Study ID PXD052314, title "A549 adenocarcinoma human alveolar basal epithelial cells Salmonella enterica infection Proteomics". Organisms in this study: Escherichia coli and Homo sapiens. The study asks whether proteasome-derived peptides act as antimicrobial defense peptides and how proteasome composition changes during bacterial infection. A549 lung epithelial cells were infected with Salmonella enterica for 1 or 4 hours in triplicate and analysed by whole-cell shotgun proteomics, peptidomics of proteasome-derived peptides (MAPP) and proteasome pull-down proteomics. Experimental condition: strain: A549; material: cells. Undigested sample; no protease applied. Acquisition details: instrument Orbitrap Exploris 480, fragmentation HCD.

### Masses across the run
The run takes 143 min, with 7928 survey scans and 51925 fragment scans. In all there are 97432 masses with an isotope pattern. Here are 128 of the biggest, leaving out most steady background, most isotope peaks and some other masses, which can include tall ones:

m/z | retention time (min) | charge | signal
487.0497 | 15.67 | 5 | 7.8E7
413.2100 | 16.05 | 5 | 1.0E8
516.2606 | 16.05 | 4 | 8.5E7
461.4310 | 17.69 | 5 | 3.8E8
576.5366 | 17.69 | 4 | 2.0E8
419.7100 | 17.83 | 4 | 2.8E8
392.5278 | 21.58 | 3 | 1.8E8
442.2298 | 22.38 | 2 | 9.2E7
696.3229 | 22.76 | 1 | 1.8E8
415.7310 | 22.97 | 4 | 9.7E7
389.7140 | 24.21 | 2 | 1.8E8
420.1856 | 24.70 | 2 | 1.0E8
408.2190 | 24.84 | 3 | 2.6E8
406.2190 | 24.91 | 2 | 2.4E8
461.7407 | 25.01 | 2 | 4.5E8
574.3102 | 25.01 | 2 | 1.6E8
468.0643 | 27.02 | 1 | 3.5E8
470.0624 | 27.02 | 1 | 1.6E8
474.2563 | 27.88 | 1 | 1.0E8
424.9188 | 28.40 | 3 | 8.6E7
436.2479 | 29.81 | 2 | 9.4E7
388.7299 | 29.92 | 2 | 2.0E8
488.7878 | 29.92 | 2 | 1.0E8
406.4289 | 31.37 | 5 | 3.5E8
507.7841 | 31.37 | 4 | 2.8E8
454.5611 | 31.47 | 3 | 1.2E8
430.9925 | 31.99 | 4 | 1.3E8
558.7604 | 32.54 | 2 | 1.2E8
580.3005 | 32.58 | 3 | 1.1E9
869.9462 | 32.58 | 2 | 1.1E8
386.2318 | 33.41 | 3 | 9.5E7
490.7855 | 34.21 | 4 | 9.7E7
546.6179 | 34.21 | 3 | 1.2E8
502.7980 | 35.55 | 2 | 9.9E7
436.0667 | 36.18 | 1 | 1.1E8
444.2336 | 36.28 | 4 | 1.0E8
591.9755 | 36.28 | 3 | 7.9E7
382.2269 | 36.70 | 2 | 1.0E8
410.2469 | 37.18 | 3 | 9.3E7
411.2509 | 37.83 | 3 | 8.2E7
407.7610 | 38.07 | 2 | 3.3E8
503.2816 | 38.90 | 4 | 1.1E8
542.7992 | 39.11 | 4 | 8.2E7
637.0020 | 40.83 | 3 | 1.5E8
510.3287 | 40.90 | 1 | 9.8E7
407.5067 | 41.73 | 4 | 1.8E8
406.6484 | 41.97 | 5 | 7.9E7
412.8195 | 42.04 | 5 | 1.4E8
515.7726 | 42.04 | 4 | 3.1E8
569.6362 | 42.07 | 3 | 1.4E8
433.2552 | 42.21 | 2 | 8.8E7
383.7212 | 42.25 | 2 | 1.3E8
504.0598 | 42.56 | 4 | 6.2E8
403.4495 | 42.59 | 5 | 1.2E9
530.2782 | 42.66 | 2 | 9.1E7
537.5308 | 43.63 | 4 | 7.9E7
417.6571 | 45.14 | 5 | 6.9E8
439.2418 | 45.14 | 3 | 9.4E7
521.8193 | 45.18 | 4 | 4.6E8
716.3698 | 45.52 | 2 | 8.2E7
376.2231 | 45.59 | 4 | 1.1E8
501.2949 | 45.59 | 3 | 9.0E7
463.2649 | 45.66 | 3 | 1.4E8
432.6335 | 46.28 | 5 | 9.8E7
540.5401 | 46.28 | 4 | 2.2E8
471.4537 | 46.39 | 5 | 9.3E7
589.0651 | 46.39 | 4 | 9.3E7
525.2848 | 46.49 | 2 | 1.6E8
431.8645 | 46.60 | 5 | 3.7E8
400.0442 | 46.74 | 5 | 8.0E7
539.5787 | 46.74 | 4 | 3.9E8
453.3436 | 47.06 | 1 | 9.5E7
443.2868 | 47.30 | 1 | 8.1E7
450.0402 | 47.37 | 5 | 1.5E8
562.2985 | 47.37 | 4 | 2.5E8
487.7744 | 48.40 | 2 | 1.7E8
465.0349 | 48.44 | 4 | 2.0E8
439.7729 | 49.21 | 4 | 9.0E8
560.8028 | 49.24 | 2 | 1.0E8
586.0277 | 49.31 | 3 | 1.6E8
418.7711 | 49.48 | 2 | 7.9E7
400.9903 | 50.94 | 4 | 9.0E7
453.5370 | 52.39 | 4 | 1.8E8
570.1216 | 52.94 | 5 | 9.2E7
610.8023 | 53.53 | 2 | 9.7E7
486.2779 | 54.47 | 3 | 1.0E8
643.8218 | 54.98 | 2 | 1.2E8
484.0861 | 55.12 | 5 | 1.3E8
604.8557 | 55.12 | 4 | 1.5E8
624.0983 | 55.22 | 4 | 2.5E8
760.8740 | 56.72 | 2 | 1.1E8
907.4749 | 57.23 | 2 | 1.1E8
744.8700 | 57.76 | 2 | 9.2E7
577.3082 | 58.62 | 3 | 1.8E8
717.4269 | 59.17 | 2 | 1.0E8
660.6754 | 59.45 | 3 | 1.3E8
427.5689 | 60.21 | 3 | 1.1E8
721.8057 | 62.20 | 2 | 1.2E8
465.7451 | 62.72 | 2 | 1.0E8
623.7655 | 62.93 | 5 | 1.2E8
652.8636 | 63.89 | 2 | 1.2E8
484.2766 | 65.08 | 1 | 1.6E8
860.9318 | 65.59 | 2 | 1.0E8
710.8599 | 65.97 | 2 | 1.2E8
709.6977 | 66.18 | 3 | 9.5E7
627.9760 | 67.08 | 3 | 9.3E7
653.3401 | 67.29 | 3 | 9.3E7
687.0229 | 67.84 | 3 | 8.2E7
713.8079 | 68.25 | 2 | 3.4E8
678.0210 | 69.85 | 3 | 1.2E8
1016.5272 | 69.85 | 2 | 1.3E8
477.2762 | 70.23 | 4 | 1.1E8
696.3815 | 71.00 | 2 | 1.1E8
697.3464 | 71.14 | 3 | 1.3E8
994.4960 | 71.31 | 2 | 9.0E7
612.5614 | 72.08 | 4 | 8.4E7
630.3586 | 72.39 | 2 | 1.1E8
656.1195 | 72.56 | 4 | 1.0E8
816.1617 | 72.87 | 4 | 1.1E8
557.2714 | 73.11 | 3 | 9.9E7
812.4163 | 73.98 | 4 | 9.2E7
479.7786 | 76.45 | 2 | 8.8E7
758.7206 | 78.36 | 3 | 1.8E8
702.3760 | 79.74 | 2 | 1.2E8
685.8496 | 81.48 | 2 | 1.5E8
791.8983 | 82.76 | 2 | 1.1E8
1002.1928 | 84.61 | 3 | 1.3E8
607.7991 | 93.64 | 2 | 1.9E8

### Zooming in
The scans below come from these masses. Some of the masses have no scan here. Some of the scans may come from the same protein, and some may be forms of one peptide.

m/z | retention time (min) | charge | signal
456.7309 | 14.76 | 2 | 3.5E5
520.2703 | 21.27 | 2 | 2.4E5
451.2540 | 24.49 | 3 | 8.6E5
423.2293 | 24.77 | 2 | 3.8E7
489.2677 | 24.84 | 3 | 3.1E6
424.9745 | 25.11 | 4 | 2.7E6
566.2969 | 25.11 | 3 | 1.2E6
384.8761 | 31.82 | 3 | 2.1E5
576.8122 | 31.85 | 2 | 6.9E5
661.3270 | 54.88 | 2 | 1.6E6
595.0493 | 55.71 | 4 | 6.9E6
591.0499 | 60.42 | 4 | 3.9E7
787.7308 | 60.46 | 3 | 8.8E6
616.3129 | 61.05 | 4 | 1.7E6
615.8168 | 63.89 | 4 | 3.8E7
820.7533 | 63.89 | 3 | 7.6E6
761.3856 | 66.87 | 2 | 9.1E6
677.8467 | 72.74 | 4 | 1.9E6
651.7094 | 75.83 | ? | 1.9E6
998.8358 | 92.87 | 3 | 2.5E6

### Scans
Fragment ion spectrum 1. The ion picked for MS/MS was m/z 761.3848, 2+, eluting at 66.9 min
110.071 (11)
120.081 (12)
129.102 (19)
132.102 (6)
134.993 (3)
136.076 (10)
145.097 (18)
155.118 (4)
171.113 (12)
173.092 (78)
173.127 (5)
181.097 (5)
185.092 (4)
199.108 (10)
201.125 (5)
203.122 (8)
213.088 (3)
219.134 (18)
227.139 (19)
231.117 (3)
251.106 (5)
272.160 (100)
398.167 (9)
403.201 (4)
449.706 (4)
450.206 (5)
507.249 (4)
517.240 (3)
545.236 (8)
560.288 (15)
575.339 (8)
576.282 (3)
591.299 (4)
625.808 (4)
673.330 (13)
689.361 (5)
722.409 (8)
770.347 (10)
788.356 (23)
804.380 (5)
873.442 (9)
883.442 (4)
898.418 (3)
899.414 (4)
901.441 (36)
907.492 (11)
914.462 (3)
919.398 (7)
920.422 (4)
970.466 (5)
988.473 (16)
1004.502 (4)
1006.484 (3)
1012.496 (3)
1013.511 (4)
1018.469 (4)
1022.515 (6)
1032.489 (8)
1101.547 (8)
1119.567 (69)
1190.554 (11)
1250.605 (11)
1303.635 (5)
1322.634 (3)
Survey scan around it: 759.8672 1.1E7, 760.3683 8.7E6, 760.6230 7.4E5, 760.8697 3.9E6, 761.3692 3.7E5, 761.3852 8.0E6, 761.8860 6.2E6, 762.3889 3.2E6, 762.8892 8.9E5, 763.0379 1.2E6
Top hit: TAVMPDGQFKDISL (very strong, 99%)
Protein: Peroxiredoxin-1 (PRDX1, Q06830)
Peak assignments: 272.160: b3+; 173.092: b2+; 1119.567: y10+; 145.097: a2+; 219.134: y2+; 560.288: y10++; 673.330: int. PDGQFK; 171.113: int. AV; 120.081: imm F; 1250.605: y11+; 907.492: y8+; 1190.554: b11+; 398.167: int. PDGQ; 545.236: int. PDGQF; 203.122: int. VM-CO; 575.339: y5+; 722.409: y6+; 132.102: y1+; 1022.515: y9+; 1303.635: b12+; 201.125: y2-H2O+; 403.201: b4+; 1004.502: y9-H2O+; 625.808: y11++; 185.092: int. PD-CO; 231.117: int. VM; 213.088: int. PD

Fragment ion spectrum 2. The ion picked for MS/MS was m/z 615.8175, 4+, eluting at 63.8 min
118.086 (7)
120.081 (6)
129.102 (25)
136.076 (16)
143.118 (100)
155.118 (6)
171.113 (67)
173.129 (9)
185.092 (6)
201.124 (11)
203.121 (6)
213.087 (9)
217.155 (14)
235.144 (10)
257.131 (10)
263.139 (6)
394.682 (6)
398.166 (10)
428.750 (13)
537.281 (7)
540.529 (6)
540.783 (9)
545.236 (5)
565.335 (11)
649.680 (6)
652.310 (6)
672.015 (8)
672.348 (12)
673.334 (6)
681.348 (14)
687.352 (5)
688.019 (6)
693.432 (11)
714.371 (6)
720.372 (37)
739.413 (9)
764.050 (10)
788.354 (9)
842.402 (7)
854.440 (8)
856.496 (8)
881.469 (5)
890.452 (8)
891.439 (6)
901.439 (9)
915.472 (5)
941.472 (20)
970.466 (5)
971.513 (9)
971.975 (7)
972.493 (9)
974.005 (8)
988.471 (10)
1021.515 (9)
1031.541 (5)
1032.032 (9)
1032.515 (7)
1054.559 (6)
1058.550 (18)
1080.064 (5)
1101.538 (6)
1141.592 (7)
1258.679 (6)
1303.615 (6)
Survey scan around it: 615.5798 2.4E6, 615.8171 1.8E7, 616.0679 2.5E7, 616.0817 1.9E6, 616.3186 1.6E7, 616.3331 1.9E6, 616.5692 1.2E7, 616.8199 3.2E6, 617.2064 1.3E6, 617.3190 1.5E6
Top hit: AVMPDGQFKDISLSDYKGKYVV (very strong, 99%)
Protein: Peroxiredoxin-1 (PRDX1, Q06830)
Peak assignments: 143.118: a2+; 171.113: b2+; 720.372: y19+++; 1058.550: y9+; 136.076: imm Y; 217.155: y2+; 428.750: y7++; 201.124: int. IS; 565.335: y5+; 693.432: y6+; 764.050: y20+++; 398.166: int. PDGQ; 235.144: int. YV-CO; 540.783: y19++++ 13C; 213.087: int. PD; 1032.032: b19-H2O++; 173.129: int. IS-CO; 971.513: y8+; 974.005: y17++; 856.496: y7+; 1032.515: b19-NH3++; 118.086: y1+; 688.019: y18+++; 540.529: y19++++; 120.081: imm F; 673.334: int. PDGQFK; 1258.679: y11+; 649.680: y17+++; 185.092: int. PD-CO; 263.139: int. YV; 545.236: int. PDGQF; 1080.064: y19++; 881.469: y15++; 1031.541: y18++

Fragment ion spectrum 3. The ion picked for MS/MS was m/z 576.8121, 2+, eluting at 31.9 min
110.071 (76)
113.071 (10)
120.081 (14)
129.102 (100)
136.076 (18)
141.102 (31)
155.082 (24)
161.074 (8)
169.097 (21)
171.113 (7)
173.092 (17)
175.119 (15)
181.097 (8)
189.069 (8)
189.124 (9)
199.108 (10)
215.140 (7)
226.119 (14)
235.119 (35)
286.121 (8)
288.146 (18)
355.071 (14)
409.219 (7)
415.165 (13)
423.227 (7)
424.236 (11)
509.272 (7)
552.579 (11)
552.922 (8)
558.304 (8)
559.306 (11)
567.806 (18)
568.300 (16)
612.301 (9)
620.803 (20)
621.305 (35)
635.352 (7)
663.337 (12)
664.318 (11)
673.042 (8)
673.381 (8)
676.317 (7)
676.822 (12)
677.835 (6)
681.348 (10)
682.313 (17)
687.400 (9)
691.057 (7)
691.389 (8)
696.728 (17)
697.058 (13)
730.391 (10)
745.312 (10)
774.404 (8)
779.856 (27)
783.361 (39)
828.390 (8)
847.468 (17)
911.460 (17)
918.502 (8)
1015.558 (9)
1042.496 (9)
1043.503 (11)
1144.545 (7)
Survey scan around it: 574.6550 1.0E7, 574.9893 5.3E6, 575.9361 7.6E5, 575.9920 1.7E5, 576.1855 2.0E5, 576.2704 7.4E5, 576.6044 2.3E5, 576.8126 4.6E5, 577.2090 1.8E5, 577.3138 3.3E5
Top hit: HPAPNFKATAV (very strong, 99%)
Protein: Peroxiredoxin-1 (PRDX1, Q06830)
Peak assignments: 110.071: imm H; 235.119: b2+; 288.146: b3-H2O+; 567.806: precursor-H2O++; 847.468: y8+; 568.300: precursor-NH3++; 120.081: imm F; 664.318: b6+; 424.236: y8++; 1015.558: y10+; 189.124: y2+; 558.304: int. PNFKA; 918.502: y9+; 774.404: b7-H2O+; 423.227: b8-H2O++; 171.113: y2-H2O+; 509.272: b10-H2O++
Likely co-fragmented peptide: APGMEPTMKTNTYER, charge 3, m/z 575.94; its peaks: 169.097: b2+; 175.119: y1+; 226.119: b3+; 682.313: y5+; 783.361: y6+; 911.460: y7+; 1042.496: y8+

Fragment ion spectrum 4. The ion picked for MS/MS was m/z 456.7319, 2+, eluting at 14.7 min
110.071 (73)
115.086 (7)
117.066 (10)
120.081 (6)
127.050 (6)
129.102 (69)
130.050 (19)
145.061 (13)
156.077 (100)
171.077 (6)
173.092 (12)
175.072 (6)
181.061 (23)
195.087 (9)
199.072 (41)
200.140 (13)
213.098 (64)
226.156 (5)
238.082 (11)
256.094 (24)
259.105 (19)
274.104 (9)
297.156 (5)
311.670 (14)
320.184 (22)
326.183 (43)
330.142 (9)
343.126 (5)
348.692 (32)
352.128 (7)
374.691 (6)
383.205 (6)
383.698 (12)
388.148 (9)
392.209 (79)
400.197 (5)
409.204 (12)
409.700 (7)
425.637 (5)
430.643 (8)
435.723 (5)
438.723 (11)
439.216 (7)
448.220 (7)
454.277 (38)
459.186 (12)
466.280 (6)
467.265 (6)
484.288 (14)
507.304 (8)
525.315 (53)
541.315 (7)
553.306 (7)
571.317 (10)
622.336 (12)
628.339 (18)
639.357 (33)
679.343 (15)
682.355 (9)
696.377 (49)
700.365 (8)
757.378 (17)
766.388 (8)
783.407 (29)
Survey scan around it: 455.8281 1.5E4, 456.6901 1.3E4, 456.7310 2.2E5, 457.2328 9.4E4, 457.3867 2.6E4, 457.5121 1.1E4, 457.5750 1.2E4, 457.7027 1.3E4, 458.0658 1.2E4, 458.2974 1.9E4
Top hit: (+42.01)-SSGNAKIGH (very strong, 99%)
Protein: Peroxiredoxin-1 (PRDX1, Q06830)
Peak assignments: 156.077: y1+; 392.209: y8++; 110.071: imm H; 213.098: y2+; 525.315: y5+; 696.377: y7+; 326.183: y3+; 199.072: b2-H2O+; 454.277: y4+; 639.357: y6+; 348.692: y7++; 783.407: y8+; 256.094: b3-H2O+; 320.184: y6++; 130.050: b1+; 259.105: int. SGN; 757.378: b8+; 679.343: y7-NH3+; 311.670: y6-NH3++; 200.140: int. AK; 145.061: int. SG; 383.698: y8-NH3++; 622.336: y6-NH3+; 459.186: b5+; 117.066: int. SG-CO; 330.142: int. SGNA; 682.355: b7-H2O+; 388.148: b4+; 195.087: y2-H2O+; 274.104: b3+; 700.365: b7+; 766.388: y8-NH3+; 448.220: precursor-NH3++; 383.205: y8-H2O++; 127.050: int. SG-H2O

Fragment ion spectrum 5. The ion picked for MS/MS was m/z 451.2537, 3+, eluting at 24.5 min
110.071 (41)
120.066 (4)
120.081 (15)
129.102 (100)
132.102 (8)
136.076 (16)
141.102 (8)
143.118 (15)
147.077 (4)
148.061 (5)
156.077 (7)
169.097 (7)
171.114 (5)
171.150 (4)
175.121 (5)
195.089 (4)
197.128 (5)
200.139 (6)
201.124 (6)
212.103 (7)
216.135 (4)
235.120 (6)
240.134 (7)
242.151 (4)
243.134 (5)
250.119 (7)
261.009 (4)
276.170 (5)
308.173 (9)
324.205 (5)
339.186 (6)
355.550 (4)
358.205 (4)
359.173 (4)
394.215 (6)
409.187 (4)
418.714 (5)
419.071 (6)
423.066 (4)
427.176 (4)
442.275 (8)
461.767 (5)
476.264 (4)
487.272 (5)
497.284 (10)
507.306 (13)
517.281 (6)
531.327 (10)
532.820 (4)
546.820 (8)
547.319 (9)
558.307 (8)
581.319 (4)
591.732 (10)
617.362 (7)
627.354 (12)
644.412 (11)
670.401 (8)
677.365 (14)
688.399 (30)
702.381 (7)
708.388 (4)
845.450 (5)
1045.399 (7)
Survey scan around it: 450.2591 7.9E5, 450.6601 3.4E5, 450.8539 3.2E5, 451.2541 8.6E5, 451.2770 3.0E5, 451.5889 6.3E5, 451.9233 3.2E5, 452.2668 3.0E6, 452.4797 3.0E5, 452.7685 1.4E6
Top hit: AKIGHPAPNFKAT (very strong, 99%)
Protein: Peroxiredoxin-1 (PRDX1, Q06830)
Peak assignments: 110.071: imm H; 120.081: imm F; 677.365: y6+; 507.306: b5+; 517.281: b10++; 339.186: y6++; 200.139: b2+; 845.450: y8+; 581.319: b11++; 120.066: y1+

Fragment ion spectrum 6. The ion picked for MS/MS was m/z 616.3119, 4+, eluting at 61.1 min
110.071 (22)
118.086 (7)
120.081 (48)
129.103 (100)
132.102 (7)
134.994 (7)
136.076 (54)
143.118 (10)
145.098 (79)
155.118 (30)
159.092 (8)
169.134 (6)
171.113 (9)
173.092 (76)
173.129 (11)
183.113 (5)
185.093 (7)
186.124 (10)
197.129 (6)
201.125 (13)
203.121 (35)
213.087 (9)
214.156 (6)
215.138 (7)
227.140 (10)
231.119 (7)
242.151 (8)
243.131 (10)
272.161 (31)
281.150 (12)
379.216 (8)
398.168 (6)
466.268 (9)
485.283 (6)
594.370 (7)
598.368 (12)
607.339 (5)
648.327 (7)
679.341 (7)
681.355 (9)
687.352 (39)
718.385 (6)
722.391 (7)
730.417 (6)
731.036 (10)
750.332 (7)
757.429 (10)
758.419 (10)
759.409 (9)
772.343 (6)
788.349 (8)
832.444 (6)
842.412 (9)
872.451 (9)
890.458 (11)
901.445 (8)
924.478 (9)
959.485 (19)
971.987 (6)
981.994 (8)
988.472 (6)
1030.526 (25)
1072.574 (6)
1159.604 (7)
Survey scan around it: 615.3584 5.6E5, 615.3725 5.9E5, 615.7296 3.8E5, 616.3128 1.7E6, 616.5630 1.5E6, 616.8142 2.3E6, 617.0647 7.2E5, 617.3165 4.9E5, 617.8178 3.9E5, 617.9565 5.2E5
Relative to scan 1, the neutral mass is about 940.46 Da heavier. Shared peaks include scan 1's b2+ and b3+. Moved by the same mass, divided by the ion's charge: scan 1's y1+ to 1072.574 (y9+ here), y2+ to 1159.604 (y10+ here), y10++ to 1030.526 (y18++ here).
Top hit: TAVMPDGQFKDISLSDYKGKYV (very strong, 99%)
Protein: Peroxiredoxin-1 (PRDX1, Q06830)
Peak assignments: 145.098: a2+; 173.092: b2+; 136.076: imm Y; 120.081: imm F; 687.352: y18+++; 203.121: int. VM-CO; 272.161: b3+; 1030.526: y18++; 959.485: y8+; 201.125: int. IS; 281.150: y2+; 173.129: int. IS-CO; 143.118: int. AV-CO; 758.419: y13++; 186.124: int. KG; 757.429: y6+; 731.036: y19+++; 924.478: y16++; 872.451: y7+; 171.113: int. AV; 213.087: int. PD; 466.268: y4+; 981.994: y17++; 379.216: y6++; 231.119: int. VM; 594.370: y5+; 185.093: int. PD-CO; 1159.604: y10+; 118.086: y1+; 398.168: int. PDGQ; 1072.574: y9+; 183.113: int. IS-H2O

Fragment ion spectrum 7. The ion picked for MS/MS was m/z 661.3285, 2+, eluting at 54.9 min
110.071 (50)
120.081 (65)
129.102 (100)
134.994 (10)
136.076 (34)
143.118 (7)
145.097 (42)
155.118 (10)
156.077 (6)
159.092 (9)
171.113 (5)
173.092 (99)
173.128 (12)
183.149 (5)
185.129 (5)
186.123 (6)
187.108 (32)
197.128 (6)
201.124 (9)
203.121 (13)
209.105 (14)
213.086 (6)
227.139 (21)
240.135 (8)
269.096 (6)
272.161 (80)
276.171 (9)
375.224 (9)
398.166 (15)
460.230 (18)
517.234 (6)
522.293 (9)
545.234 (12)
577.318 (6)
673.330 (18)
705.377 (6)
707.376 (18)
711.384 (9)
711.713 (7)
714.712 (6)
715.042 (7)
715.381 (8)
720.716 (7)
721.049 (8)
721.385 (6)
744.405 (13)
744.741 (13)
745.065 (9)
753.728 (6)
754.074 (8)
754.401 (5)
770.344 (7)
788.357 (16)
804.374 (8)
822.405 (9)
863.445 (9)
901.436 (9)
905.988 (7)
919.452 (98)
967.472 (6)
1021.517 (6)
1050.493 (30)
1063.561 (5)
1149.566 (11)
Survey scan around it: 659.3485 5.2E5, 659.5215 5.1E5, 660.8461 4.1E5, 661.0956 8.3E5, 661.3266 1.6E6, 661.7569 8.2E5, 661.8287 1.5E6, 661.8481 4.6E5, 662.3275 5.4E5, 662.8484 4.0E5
Relative to scan 1, the neutral mass is about 200.11 Da lighter. Recurring here: that scan's b2+ and b3+. Moved by the same mass: that scan's y5+ to 375.224 (y3+ here), y6+ to 522.293 (y4+ here), y8+ to 707.376 (y6+ here), y9+ to 822.405 (y7+ here), y10+ to 919.452 (y8+ here).
Top hit: TAVMPDGQFKDI (very strong, 98%)
Protein: Peroxiredoxin-1 (PRDX1, Q06830)
Peak assignments: 173.092: b2+; 919.452: y8+; 272.161: b3+; 120.081: imm F; 145.097: a2+; 1050.493: y9+; 707.376: y6+; 460.230: y8++; 673.330: int. PDGQFK; 398.166: int. PDGQ; 545.234: int. PDGQF; 1149.566: y10+; 822.405: y7+; 522.293: y4+; 901.436: y8-H2O+; 276.171: int. FK; 375.224: y3+; 143.118: int. AV-CO; 517.234: y9-NH3++; 213.086: int. PD; 171.113: int. AV

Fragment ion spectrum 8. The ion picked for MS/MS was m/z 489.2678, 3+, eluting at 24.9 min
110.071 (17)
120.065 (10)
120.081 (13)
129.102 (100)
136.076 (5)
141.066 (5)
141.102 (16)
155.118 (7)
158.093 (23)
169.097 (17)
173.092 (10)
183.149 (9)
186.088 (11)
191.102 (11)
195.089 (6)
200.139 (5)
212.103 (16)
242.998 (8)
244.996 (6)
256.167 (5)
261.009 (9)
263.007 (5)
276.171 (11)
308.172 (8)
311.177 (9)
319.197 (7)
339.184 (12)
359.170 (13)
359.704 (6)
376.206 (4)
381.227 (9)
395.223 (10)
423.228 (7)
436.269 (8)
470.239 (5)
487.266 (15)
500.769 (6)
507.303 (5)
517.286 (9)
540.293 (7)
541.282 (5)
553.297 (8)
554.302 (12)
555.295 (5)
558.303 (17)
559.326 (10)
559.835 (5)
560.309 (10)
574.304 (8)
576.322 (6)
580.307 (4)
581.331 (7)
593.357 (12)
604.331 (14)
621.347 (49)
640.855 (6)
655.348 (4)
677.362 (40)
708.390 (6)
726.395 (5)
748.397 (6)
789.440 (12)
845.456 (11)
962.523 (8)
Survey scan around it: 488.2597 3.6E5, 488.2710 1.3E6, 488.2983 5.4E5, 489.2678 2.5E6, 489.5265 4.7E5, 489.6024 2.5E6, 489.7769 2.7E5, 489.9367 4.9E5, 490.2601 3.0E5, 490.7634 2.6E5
Against scan 5, this peptide measures about 114.04 Da heavier. Recurring here: scan 5's y1+, y6+, y6++ and y8+. Moved by the same mass, divided by the ion's charge: that scan's b5+ to 621.347 (b6+ here), b10++ to 574.304 (b11++ here).
Top hit: NAKIGHPAPNFKAT (very strong, 99%)
Protein: Peroxiredoxin-1 (PRDX1, Q06830)
Peak assignments: 621.347: b6+; 677.362: y6+; 158.093: a2+; 169.097: int. PA; 558.303: int. PNFKA; 110.071: imm H; 212.103: int. PN; 141.102: int. PA-CO; 487.266: int. PNFK; 120.081: imm F; 359.170: int. PNF; 789.440: b8+; 339.184: y6++; 191.102: y2+; 845.456: y8+; 276.171: int. FK; 186.088: b2+; 173.092: y2-H2O+; 120.065: y1+; 395.223: b8++; 311.177: b6++; 308.172: int. IGH; 436.269: int. KIGH; 574.304: b11++; 319.197: y3+; 423.228: y8++; 359.704: b7++; 195.089: int. GH; 500.769: b10++; 640.855: y12++; 748.397: y7+; 200.139: int. AK; 580.307: y5+

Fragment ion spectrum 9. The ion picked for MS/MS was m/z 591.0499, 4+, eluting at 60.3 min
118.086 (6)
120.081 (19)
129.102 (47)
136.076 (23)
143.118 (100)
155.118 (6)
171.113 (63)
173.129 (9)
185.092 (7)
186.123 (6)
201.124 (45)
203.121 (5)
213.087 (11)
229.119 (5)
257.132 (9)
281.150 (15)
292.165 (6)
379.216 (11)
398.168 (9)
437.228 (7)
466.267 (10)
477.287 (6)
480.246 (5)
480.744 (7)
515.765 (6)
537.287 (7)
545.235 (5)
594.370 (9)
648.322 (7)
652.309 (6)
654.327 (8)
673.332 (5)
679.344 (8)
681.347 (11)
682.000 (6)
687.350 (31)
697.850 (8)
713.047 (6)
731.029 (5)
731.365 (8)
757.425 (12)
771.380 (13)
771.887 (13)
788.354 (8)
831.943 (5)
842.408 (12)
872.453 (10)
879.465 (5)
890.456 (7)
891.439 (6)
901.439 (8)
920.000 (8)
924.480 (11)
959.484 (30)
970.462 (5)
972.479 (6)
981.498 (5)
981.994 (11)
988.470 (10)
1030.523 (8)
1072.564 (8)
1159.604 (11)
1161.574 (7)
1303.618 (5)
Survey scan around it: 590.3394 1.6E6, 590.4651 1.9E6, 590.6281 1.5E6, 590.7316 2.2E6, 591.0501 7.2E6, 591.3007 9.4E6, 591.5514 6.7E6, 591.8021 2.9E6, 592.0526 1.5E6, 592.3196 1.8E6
Against scan 2, this peptide measures about 99.07 Da lighter. Shared peaks include that scan's b2+ and y1+. Moved by the same mass, divided by the ion's charge: scan 2's y5+ to 466.267 (y4+ here), y7+ to 757.425 (y6+ here), y7++ to 379.216 (y6++ here), y8+ to 872.453 (y7+ here), y9+ to 959.484 (y8+ here).
Top hit: AVMPDGQFKDISLSDYKGKYV (very strong, 99%)
Protein: Peroxiredoxin-1 (PRDX1, Q06830)
Peak assignments: 143.118: a2+; 171.113: b2+; 201.124: int. IS; 687.350: y18+++; 959.484: y8+; 136.076: imm Y; 120.081: imm F; 281.150: y2+; 757.425: y6+; 1159.604: y10+; 981.994: y17++; 379.216: y6++; 213.087: int. PD; 924.480: y16++; 466.267: y4+; 872.453: y7+; 398.168: int. PDGQ; 173.129: int. IS-CO; 731.365: y19+++ 13C; 1072.564: y9+; 1030.523: y18++; 185.092: int. PD-CO; 186.123: int. KG; 515.765: y18++++; 118.086: y1+; 292.165: int. YK; 673.332: int. PDGQFK; 731.029: y19+++; 831.943: y14++; 480.246: y8++; 545.235: int. PDGQF; 229.119: int. DI

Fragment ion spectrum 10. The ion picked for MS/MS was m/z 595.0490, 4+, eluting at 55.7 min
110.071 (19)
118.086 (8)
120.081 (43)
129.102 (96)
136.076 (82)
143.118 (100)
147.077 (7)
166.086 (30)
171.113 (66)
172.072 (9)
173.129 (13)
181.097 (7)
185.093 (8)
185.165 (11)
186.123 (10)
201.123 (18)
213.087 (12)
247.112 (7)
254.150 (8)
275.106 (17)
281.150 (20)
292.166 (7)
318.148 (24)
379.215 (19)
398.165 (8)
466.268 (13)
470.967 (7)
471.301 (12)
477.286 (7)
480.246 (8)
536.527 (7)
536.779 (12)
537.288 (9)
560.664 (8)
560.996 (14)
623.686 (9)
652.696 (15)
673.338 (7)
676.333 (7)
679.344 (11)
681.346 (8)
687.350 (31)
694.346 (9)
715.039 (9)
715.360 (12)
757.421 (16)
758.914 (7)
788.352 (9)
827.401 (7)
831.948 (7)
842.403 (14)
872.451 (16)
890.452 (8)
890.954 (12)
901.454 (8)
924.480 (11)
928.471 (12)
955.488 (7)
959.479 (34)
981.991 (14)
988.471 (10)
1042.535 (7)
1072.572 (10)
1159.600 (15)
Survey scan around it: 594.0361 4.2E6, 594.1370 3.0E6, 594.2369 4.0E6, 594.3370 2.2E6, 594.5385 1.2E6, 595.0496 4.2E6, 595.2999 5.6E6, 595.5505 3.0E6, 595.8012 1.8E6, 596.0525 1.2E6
Relative to scan 9, the neutral mass is about 16.00 Da heavier. Recurring here: scan 9's y8+, y8++, y9+, y10+, y14++, y16++, y17++ and y18+++.
Top hit: AVM(+15.99)PDGQFKDISLSDYKGKYV (very strong, 99%)
Protein: Peroxiredoxin-1 (PRDX1, Q06830)
Peak assignments: 143.118: a2+; 136.076: imm Y; 171.113: b2+; 120.081: imm F; 959.479: y8+; 687.350: y18+++; 318.148: b3+; 281.150: y2+; 379.215: y6++; 201.123: int. IS; 757.421: y6+; 872.451: y7+; 1159.600: y10+; 981.991: y17++; 173.129: int. IS-CO; 466.268: y4+; 213.087: int. PD; 924.480: y16++; 186.123: int. KG; 1072.572: y9+; 118.086: y1+; 185.093: int. PD-CO; 480.246: y8++; 398.165: int. PDGQ; 254.150: b3-CH4SO+; 292.166: int. YK; 831.948: y14++; 247.112: int. VM(+15.99)

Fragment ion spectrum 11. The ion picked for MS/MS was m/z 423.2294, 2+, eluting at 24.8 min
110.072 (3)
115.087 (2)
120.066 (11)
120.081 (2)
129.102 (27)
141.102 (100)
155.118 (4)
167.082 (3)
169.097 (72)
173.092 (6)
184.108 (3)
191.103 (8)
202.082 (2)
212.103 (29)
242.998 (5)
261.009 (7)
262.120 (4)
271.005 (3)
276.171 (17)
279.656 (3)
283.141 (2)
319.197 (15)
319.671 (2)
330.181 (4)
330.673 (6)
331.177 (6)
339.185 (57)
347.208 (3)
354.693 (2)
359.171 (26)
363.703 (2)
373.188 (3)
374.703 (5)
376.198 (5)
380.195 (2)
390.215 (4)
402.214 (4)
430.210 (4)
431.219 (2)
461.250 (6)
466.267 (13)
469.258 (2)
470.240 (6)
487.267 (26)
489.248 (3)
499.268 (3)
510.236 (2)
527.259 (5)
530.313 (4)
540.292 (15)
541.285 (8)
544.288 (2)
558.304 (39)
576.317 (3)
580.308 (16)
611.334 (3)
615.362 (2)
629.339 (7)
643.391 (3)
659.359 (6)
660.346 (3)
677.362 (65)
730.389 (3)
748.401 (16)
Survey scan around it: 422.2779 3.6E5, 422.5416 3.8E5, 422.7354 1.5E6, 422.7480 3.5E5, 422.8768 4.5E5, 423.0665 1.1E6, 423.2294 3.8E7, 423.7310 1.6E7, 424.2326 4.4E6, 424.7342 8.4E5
Relative to scan 5, this peptide measures about 506.30 Da lighter. The peaks in common include that scan's y1+, y6+ and y6++.
Top hit: PAPNFKAT (very strong, 99%)
Protein: Peroxiredoxin-1 (PRDX1, Q06830)
Peak assignments: 141.102: a2+; 169.097: b2+; 677.362: y6+; 339.185: y6++; 558.304: int. PNFKA; 212.103: int. PN; 487.267: int. PNFK; 359.171: int. PNF; 276.171: int. FK; 580.308: y5+; 748.401: y7+; 319.197: y3+; 466.267: y4+; 120.066: y1+; 191.103: y2+; 173.092: y2-H2O+; 461.250: int. NFKA; 330.673: y6-NH3++; 527.259: b5+; 374.703: y7++; 330.181: y6-H2O++; 430.210: int. APNF; 390.215: int. NFK; 262.120: int. NF; 499.268: a5+; 184.108: int. PN-CO; 347.208: int. FKA; 730.389: y7-H2O+; 380.195: b4+; 354.693: b7-H2O++; 283.141: int. APN; 363.703: b7++; 120.081: imm F; 319.671: b6-NH3++; 510.236: b5-NH3+

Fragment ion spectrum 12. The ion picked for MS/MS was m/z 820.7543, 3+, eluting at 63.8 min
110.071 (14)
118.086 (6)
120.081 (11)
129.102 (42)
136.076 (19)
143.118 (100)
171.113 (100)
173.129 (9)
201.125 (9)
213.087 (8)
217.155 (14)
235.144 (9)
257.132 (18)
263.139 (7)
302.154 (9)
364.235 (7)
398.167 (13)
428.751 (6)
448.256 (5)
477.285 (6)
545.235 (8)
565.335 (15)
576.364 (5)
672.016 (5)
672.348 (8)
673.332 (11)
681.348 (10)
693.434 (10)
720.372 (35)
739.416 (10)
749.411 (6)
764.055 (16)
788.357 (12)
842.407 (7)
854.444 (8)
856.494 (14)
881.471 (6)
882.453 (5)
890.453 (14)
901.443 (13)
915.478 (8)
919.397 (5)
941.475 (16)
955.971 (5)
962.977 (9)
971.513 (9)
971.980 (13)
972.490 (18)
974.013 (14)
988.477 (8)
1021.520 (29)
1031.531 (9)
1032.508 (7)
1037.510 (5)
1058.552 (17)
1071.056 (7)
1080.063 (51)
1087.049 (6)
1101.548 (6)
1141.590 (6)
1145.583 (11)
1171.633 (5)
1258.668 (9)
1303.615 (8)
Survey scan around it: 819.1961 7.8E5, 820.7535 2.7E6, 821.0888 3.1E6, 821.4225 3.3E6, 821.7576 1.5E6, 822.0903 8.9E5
Same neutral mass as scan 2, in a different charge state and at about the same time. Shared peaks include that scan's y9+, y11+, y15++, y17++, y18++, y19++, y19+++ and y20+++.
Top hit: AVMPDGQFKDISLSDYKGKYVV (very strong, 99%)
Protein: Peroxiredoxin-1 (PRDX1, Q06830)
Peak assignments: 143.118: a2+; 171.113: b2+; 1080.063: y19++; 720.372: y19+++; 136.076: imm Y; 1058.552: y9+; 764.055: y20+++; 565.335: y5+; 974.013: y17++; 217.155: y2+; 856.494: y7+; 398.167: int. PDGQ; 1145.583: y20++; 673.332: int. PDGQFK; 120.081: imm F; 693.434: y6+; 201.125: int. IS; 1258.668: y11+; 971.513: y8+; 173.129: int. IS-CO; 302.154: b3+; 1031.531: y18++; 235.144: int. YV-CO; 545.235: int. PDGQF; 213.087: int. PD; 1032.508: b19-NH3++; 1071.056: y19-H2O++; 263.139: int. YV; 428.751: y7++; 118.086: y1+; 881.471: y15++; 477.285: int. YKGK; 448.256: int. GKYV; 1171.633: y10+

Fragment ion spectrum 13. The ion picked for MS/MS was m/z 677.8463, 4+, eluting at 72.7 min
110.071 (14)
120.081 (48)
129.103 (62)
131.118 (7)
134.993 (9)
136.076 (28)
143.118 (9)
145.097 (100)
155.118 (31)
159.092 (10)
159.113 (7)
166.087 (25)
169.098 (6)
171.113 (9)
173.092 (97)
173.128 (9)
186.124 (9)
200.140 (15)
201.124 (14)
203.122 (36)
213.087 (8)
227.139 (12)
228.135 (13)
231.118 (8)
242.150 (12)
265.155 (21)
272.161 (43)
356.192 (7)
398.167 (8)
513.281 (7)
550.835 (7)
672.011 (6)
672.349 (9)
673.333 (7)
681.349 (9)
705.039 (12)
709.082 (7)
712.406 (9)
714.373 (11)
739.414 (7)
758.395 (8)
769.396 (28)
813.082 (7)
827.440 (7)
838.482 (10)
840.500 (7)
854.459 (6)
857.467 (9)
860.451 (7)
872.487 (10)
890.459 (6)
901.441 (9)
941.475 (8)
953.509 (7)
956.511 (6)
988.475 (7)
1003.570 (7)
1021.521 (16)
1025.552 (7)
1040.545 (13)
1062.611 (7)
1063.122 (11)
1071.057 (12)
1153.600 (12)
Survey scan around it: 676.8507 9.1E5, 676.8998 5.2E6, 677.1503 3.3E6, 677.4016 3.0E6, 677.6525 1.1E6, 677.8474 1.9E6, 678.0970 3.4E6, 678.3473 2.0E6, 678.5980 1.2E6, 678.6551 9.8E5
Compared with scan 6, the neutral mass is about 246.14 Da heavier. Shared peaks include scan 6's b2+ and b3+. Shifted by that mass, divided by the ion's charge: scan 6's y4+ to 712.406 (y6+ here), y5+ to 840.500 (y7+ here), y6+ to 1003.570 (y8+ here), y18++ to 1153.600 (y20++ here), y18+++ to 769.396 (y20+++ here).
Top hit: TAVMPDGQFKDISLSDYKGKYVVF (strong, 90%)
Protein: Peroxiredoxin-1 (PRDX1, Q06830)
Peak assignments: 145.097: a2+; 173.092: b2+; 120.081: imm F; 272.161: b3+; 203.122: int. VM-CO; 136.076: imm Y; 769.396: y20+++; 166.087: y1+; 265.155: y2+; 201.124: int. IS; 1153.600: y20++; 143.118: int. AV-CO; 712.406: y6+; 171.113: int. AV; 173.128: int. IS-CO; 186.124: int. KG; 213.087: int. PD; 398.167: int. PDGQ; 231.118: int. VM; 813.082: y21+++; 673.333: int. PDGQFK; 840.500: y7+; 1003.570: y8+

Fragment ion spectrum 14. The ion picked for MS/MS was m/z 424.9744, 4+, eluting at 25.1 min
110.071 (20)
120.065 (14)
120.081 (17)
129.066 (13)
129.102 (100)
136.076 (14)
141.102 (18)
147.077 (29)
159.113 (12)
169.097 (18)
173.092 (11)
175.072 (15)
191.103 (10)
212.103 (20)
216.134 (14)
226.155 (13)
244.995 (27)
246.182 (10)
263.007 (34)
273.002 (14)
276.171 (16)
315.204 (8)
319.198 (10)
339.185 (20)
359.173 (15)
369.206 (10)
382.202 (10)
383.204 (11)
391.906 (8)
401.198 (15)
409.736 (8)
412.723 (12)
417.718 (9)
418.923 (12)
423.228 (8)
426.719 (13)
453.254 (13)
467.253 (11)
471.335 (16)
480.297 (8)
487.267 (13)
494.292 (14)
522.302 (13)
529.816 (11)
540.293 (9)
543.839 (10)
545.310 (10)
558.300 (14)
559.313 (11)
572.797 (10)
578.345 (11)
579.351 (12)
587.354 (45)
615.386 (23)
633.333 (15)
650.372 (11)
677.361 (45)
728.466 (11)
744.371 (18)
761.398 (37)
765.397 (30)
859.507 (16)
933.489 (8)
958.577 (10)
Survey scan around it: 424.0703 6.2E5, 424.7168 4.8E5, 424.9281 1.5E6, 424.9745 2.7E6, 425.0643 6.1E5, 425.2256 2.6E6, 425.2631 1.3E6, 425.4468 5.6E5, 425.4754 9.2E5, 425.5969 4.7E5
Compared with scan 8, the neutral mass is about 231.09 Da heavier. The peaks in common include scan 8's y1+, y2+, y3+, y6+, y6++ and y8++. Shifted by that mass, divided by the ion's charge: scan 8's b6++ to 426.719 (b9++ here).
Top hit: SSGNAKIGHPAPNFKAT (strong, 90%)
Protein: Peroxiredoxin-1 (PRDX1, Q06830)
Peak assignments: 677.361: y6+; 147.077: a2+; 339.185: y6++; 110.071: imm H; 120.081: imm F; 359.173: int. PNF; 175.072: b2+; 558.300: int. PNFKA; 120.065: y1+; 426.719: b9++; 487.267: int. PNFK; 173.092: y2-H2O+; 319.198: y3+; 191.103: y2+; 417.718: b9-H2O++; 423.228: y8++

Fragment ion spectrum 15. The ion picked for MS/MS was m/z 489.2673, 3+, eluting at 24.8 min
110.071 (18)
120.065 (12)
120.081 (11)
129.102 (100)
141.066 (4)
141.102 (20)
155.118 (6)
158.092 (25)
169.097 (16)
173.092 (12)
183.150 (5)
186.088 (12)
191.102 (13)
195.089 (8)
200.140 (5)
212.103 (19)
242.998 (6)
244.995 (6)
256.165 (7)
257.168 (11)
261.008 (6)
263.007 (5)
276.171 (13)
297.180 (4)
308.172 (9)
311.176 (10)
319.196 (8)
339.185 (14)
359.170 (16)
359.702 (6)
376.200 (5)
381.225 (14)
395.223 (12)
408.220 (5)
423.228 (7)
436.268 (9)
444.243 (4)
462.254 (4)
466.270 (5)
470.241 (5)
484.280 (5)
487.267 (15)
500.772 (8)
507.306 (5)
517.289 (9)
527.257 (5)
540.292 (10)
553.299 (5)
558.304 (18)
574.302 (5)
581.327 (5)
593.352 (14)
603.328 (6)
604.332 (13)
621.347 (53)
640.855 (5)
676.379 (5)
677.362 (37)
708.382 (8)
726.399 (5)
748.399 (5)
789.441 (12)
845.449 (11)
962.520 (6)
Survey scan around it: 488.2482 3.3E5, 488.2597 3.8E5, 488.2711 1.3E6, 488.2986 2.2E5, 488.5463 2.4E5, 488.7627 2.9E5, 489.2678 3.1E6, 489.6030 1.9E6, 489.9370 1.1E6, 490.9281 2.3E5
The same precursor as scan 8 and at about the same time. The peaks in common include scan 8's y2+, y3+, y6+, y6++, y7+, y8+, y8++ and y12++.
Top hit: NAKIGHPAPNFKAT (very strong, 99%)
Protein: Peroxiredoxin-1 (PRDX1, Q06830)
Peak assignments: 621.347: b6+; 677.362: y6+; 158.092: a2+; 141.102: int. PA-CO; 212.103: int. PN; 110.071: imm H; 558.304: int. PNFKA; 359.170: int. PNF; 169.097: int. PA; 487.267: int. PNFK; 593.352: a6+; 339.185: y6++; 191.102: y2+; 276.171: int. FK; 120.065: y1+; 186.088: b2+; 395.223: b8++; 173.092: y2-H2O+; 789.441: b8+; 845.449: y8+; 120.081: imm F; 311.176: b6++; 436.268: int. KIGH; 308.172: int. IGH; 195.089: int. GH; 319.196: y3+; 500.772: b10++; 423.228: y8++; 359.702: b7++; 603.328: b6-H2O+; 574.302: b11++; 640.855: y12++; 200.140: int. AK; 748.399: y7+; 484.280: b5+; 676.379: y13++; 466.270: y4+

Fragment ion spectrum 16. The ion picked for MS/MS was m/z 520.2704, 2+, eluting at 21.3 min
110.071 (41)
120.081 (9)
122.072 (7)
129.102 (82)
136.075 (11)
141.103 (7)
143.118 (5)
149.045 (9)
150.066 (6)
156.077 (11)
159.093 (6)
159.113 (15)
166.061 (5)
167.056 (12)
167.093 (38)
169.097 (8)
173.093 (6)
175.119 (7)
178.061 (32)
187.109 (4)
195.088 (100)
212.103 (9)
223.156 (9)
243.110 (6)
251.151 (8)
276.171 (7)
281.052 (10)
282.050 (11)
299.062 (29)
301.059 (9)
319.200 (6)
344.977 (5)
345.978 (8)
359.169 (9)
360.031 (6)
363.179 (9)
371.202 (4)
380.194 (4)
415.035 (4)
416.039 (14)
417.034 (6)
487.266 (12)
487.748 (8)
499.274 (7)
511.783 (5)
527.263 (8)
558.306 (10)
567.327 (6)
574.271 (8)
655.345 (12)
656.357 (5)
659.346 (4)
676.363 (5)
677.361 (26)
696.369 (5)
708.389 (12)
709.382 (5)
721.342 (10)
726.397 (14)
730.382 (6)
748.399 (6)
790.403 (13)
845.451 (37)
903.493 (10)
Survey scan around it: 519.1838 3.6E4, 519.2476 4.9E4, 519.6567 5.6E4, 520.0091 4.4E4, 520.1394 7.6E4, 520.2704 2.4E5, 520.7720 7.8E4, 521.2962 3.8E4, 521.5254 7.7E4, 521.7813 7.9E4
Compared with scan 11, the neutral mass is about 194.08 Da heavier. Shared peaks include scan 11's y3+, y6+ and y7+. Shifted by that mass: that scan's b2+ to 363.179 (b4+ here), b4+ to 574.271 (b6+ here), b5+ to 721.342 (b7+ here).
Top hit: GHPAPNFKAT (very strong, 99%)
Protein: Peroxiredoxin-1 (PRDX1, Q06830)
Peak assignments: 195.088: b2+; 110.071: imm H; 167.093: a2+; 845.451: y8+; 677.361: y6+; 487.266: int. PNFK; 721.342: b7+; 558.306: int. PNFKA; 120.081: imm F; 359.169: int. PNF; 363.179: b4+; 527.263: int. PAPNF; 574.271: b6+; 730.382: y7-H2O+; 173.093: y2-H2O+; 319.200: y3+; 748.399: y7+; 380.194: int. PAPN; 659.346: y6-H2O+

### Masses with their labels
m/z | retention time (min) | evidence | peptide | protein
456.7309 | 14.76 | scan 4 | (+42.01)-SSGNAKIGH | PRDX1
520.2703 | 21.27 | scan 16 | GHPAPNFKAT | PRDX1
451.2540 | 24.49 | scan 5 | AKIGHPAPNFKAT | PRDX1
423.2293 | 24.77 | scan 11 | PAPNFKAT | PRDX1
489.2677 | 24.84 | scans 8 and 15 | NAKIGHPAPNFKAT | PRDX1
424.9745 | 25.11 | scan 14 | SSGNAKIGHPAPNFKAT | PRDX1
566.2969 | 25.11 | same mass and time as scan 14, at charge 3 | SSGNAKIGHPAPNFKAT | PRDX1
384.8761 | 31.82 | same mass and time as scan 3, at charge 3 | HPAPNFKATAV | PRDX1
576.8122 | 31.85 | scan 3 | HPAPNFKATAV | PRDX1
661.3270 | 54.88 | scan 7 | TAVMPDGQFKDI | PRDX1
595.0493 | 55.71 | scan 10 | AVM(+15.99)PDGQFKDISLSDYKGKYV | PRDX1
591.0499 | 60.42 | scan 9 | AVMPDGQFKDISLSDYKGKYV | PRDX1
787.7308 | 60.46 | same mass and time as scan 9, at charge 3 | AVMPDGQFKDISLSDYKGKYV | PRDX1
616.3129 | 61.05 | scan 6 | TAVMPDGQFKDISLSDYKGKYV | PRDX1
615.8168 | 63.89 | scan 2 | AVMPDGQFKDISLSDYKGKYVV | PRDX1
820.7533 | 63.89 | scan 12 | AVMPDGQFKDISLSDYKGKYVV | PRDX1
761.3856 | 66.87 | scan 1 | TAVMPDGQFKDISL | PRDX1
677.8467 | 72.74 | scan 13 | TAVMPDGQFKDISLSDYKGKYVVF | PRDX1
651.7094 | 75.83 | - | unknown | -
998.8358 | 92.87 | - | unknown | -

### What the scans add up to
- Scans 1, 2, 3, 4, 5, 6, 7, 8, 9, 10, 11, 12, 13, 14, 15 and 16: 13 peptides of Peroxiredoxin-1 (PRDX1, Q06830). These scans cover residues 2-41 of its 199 residues.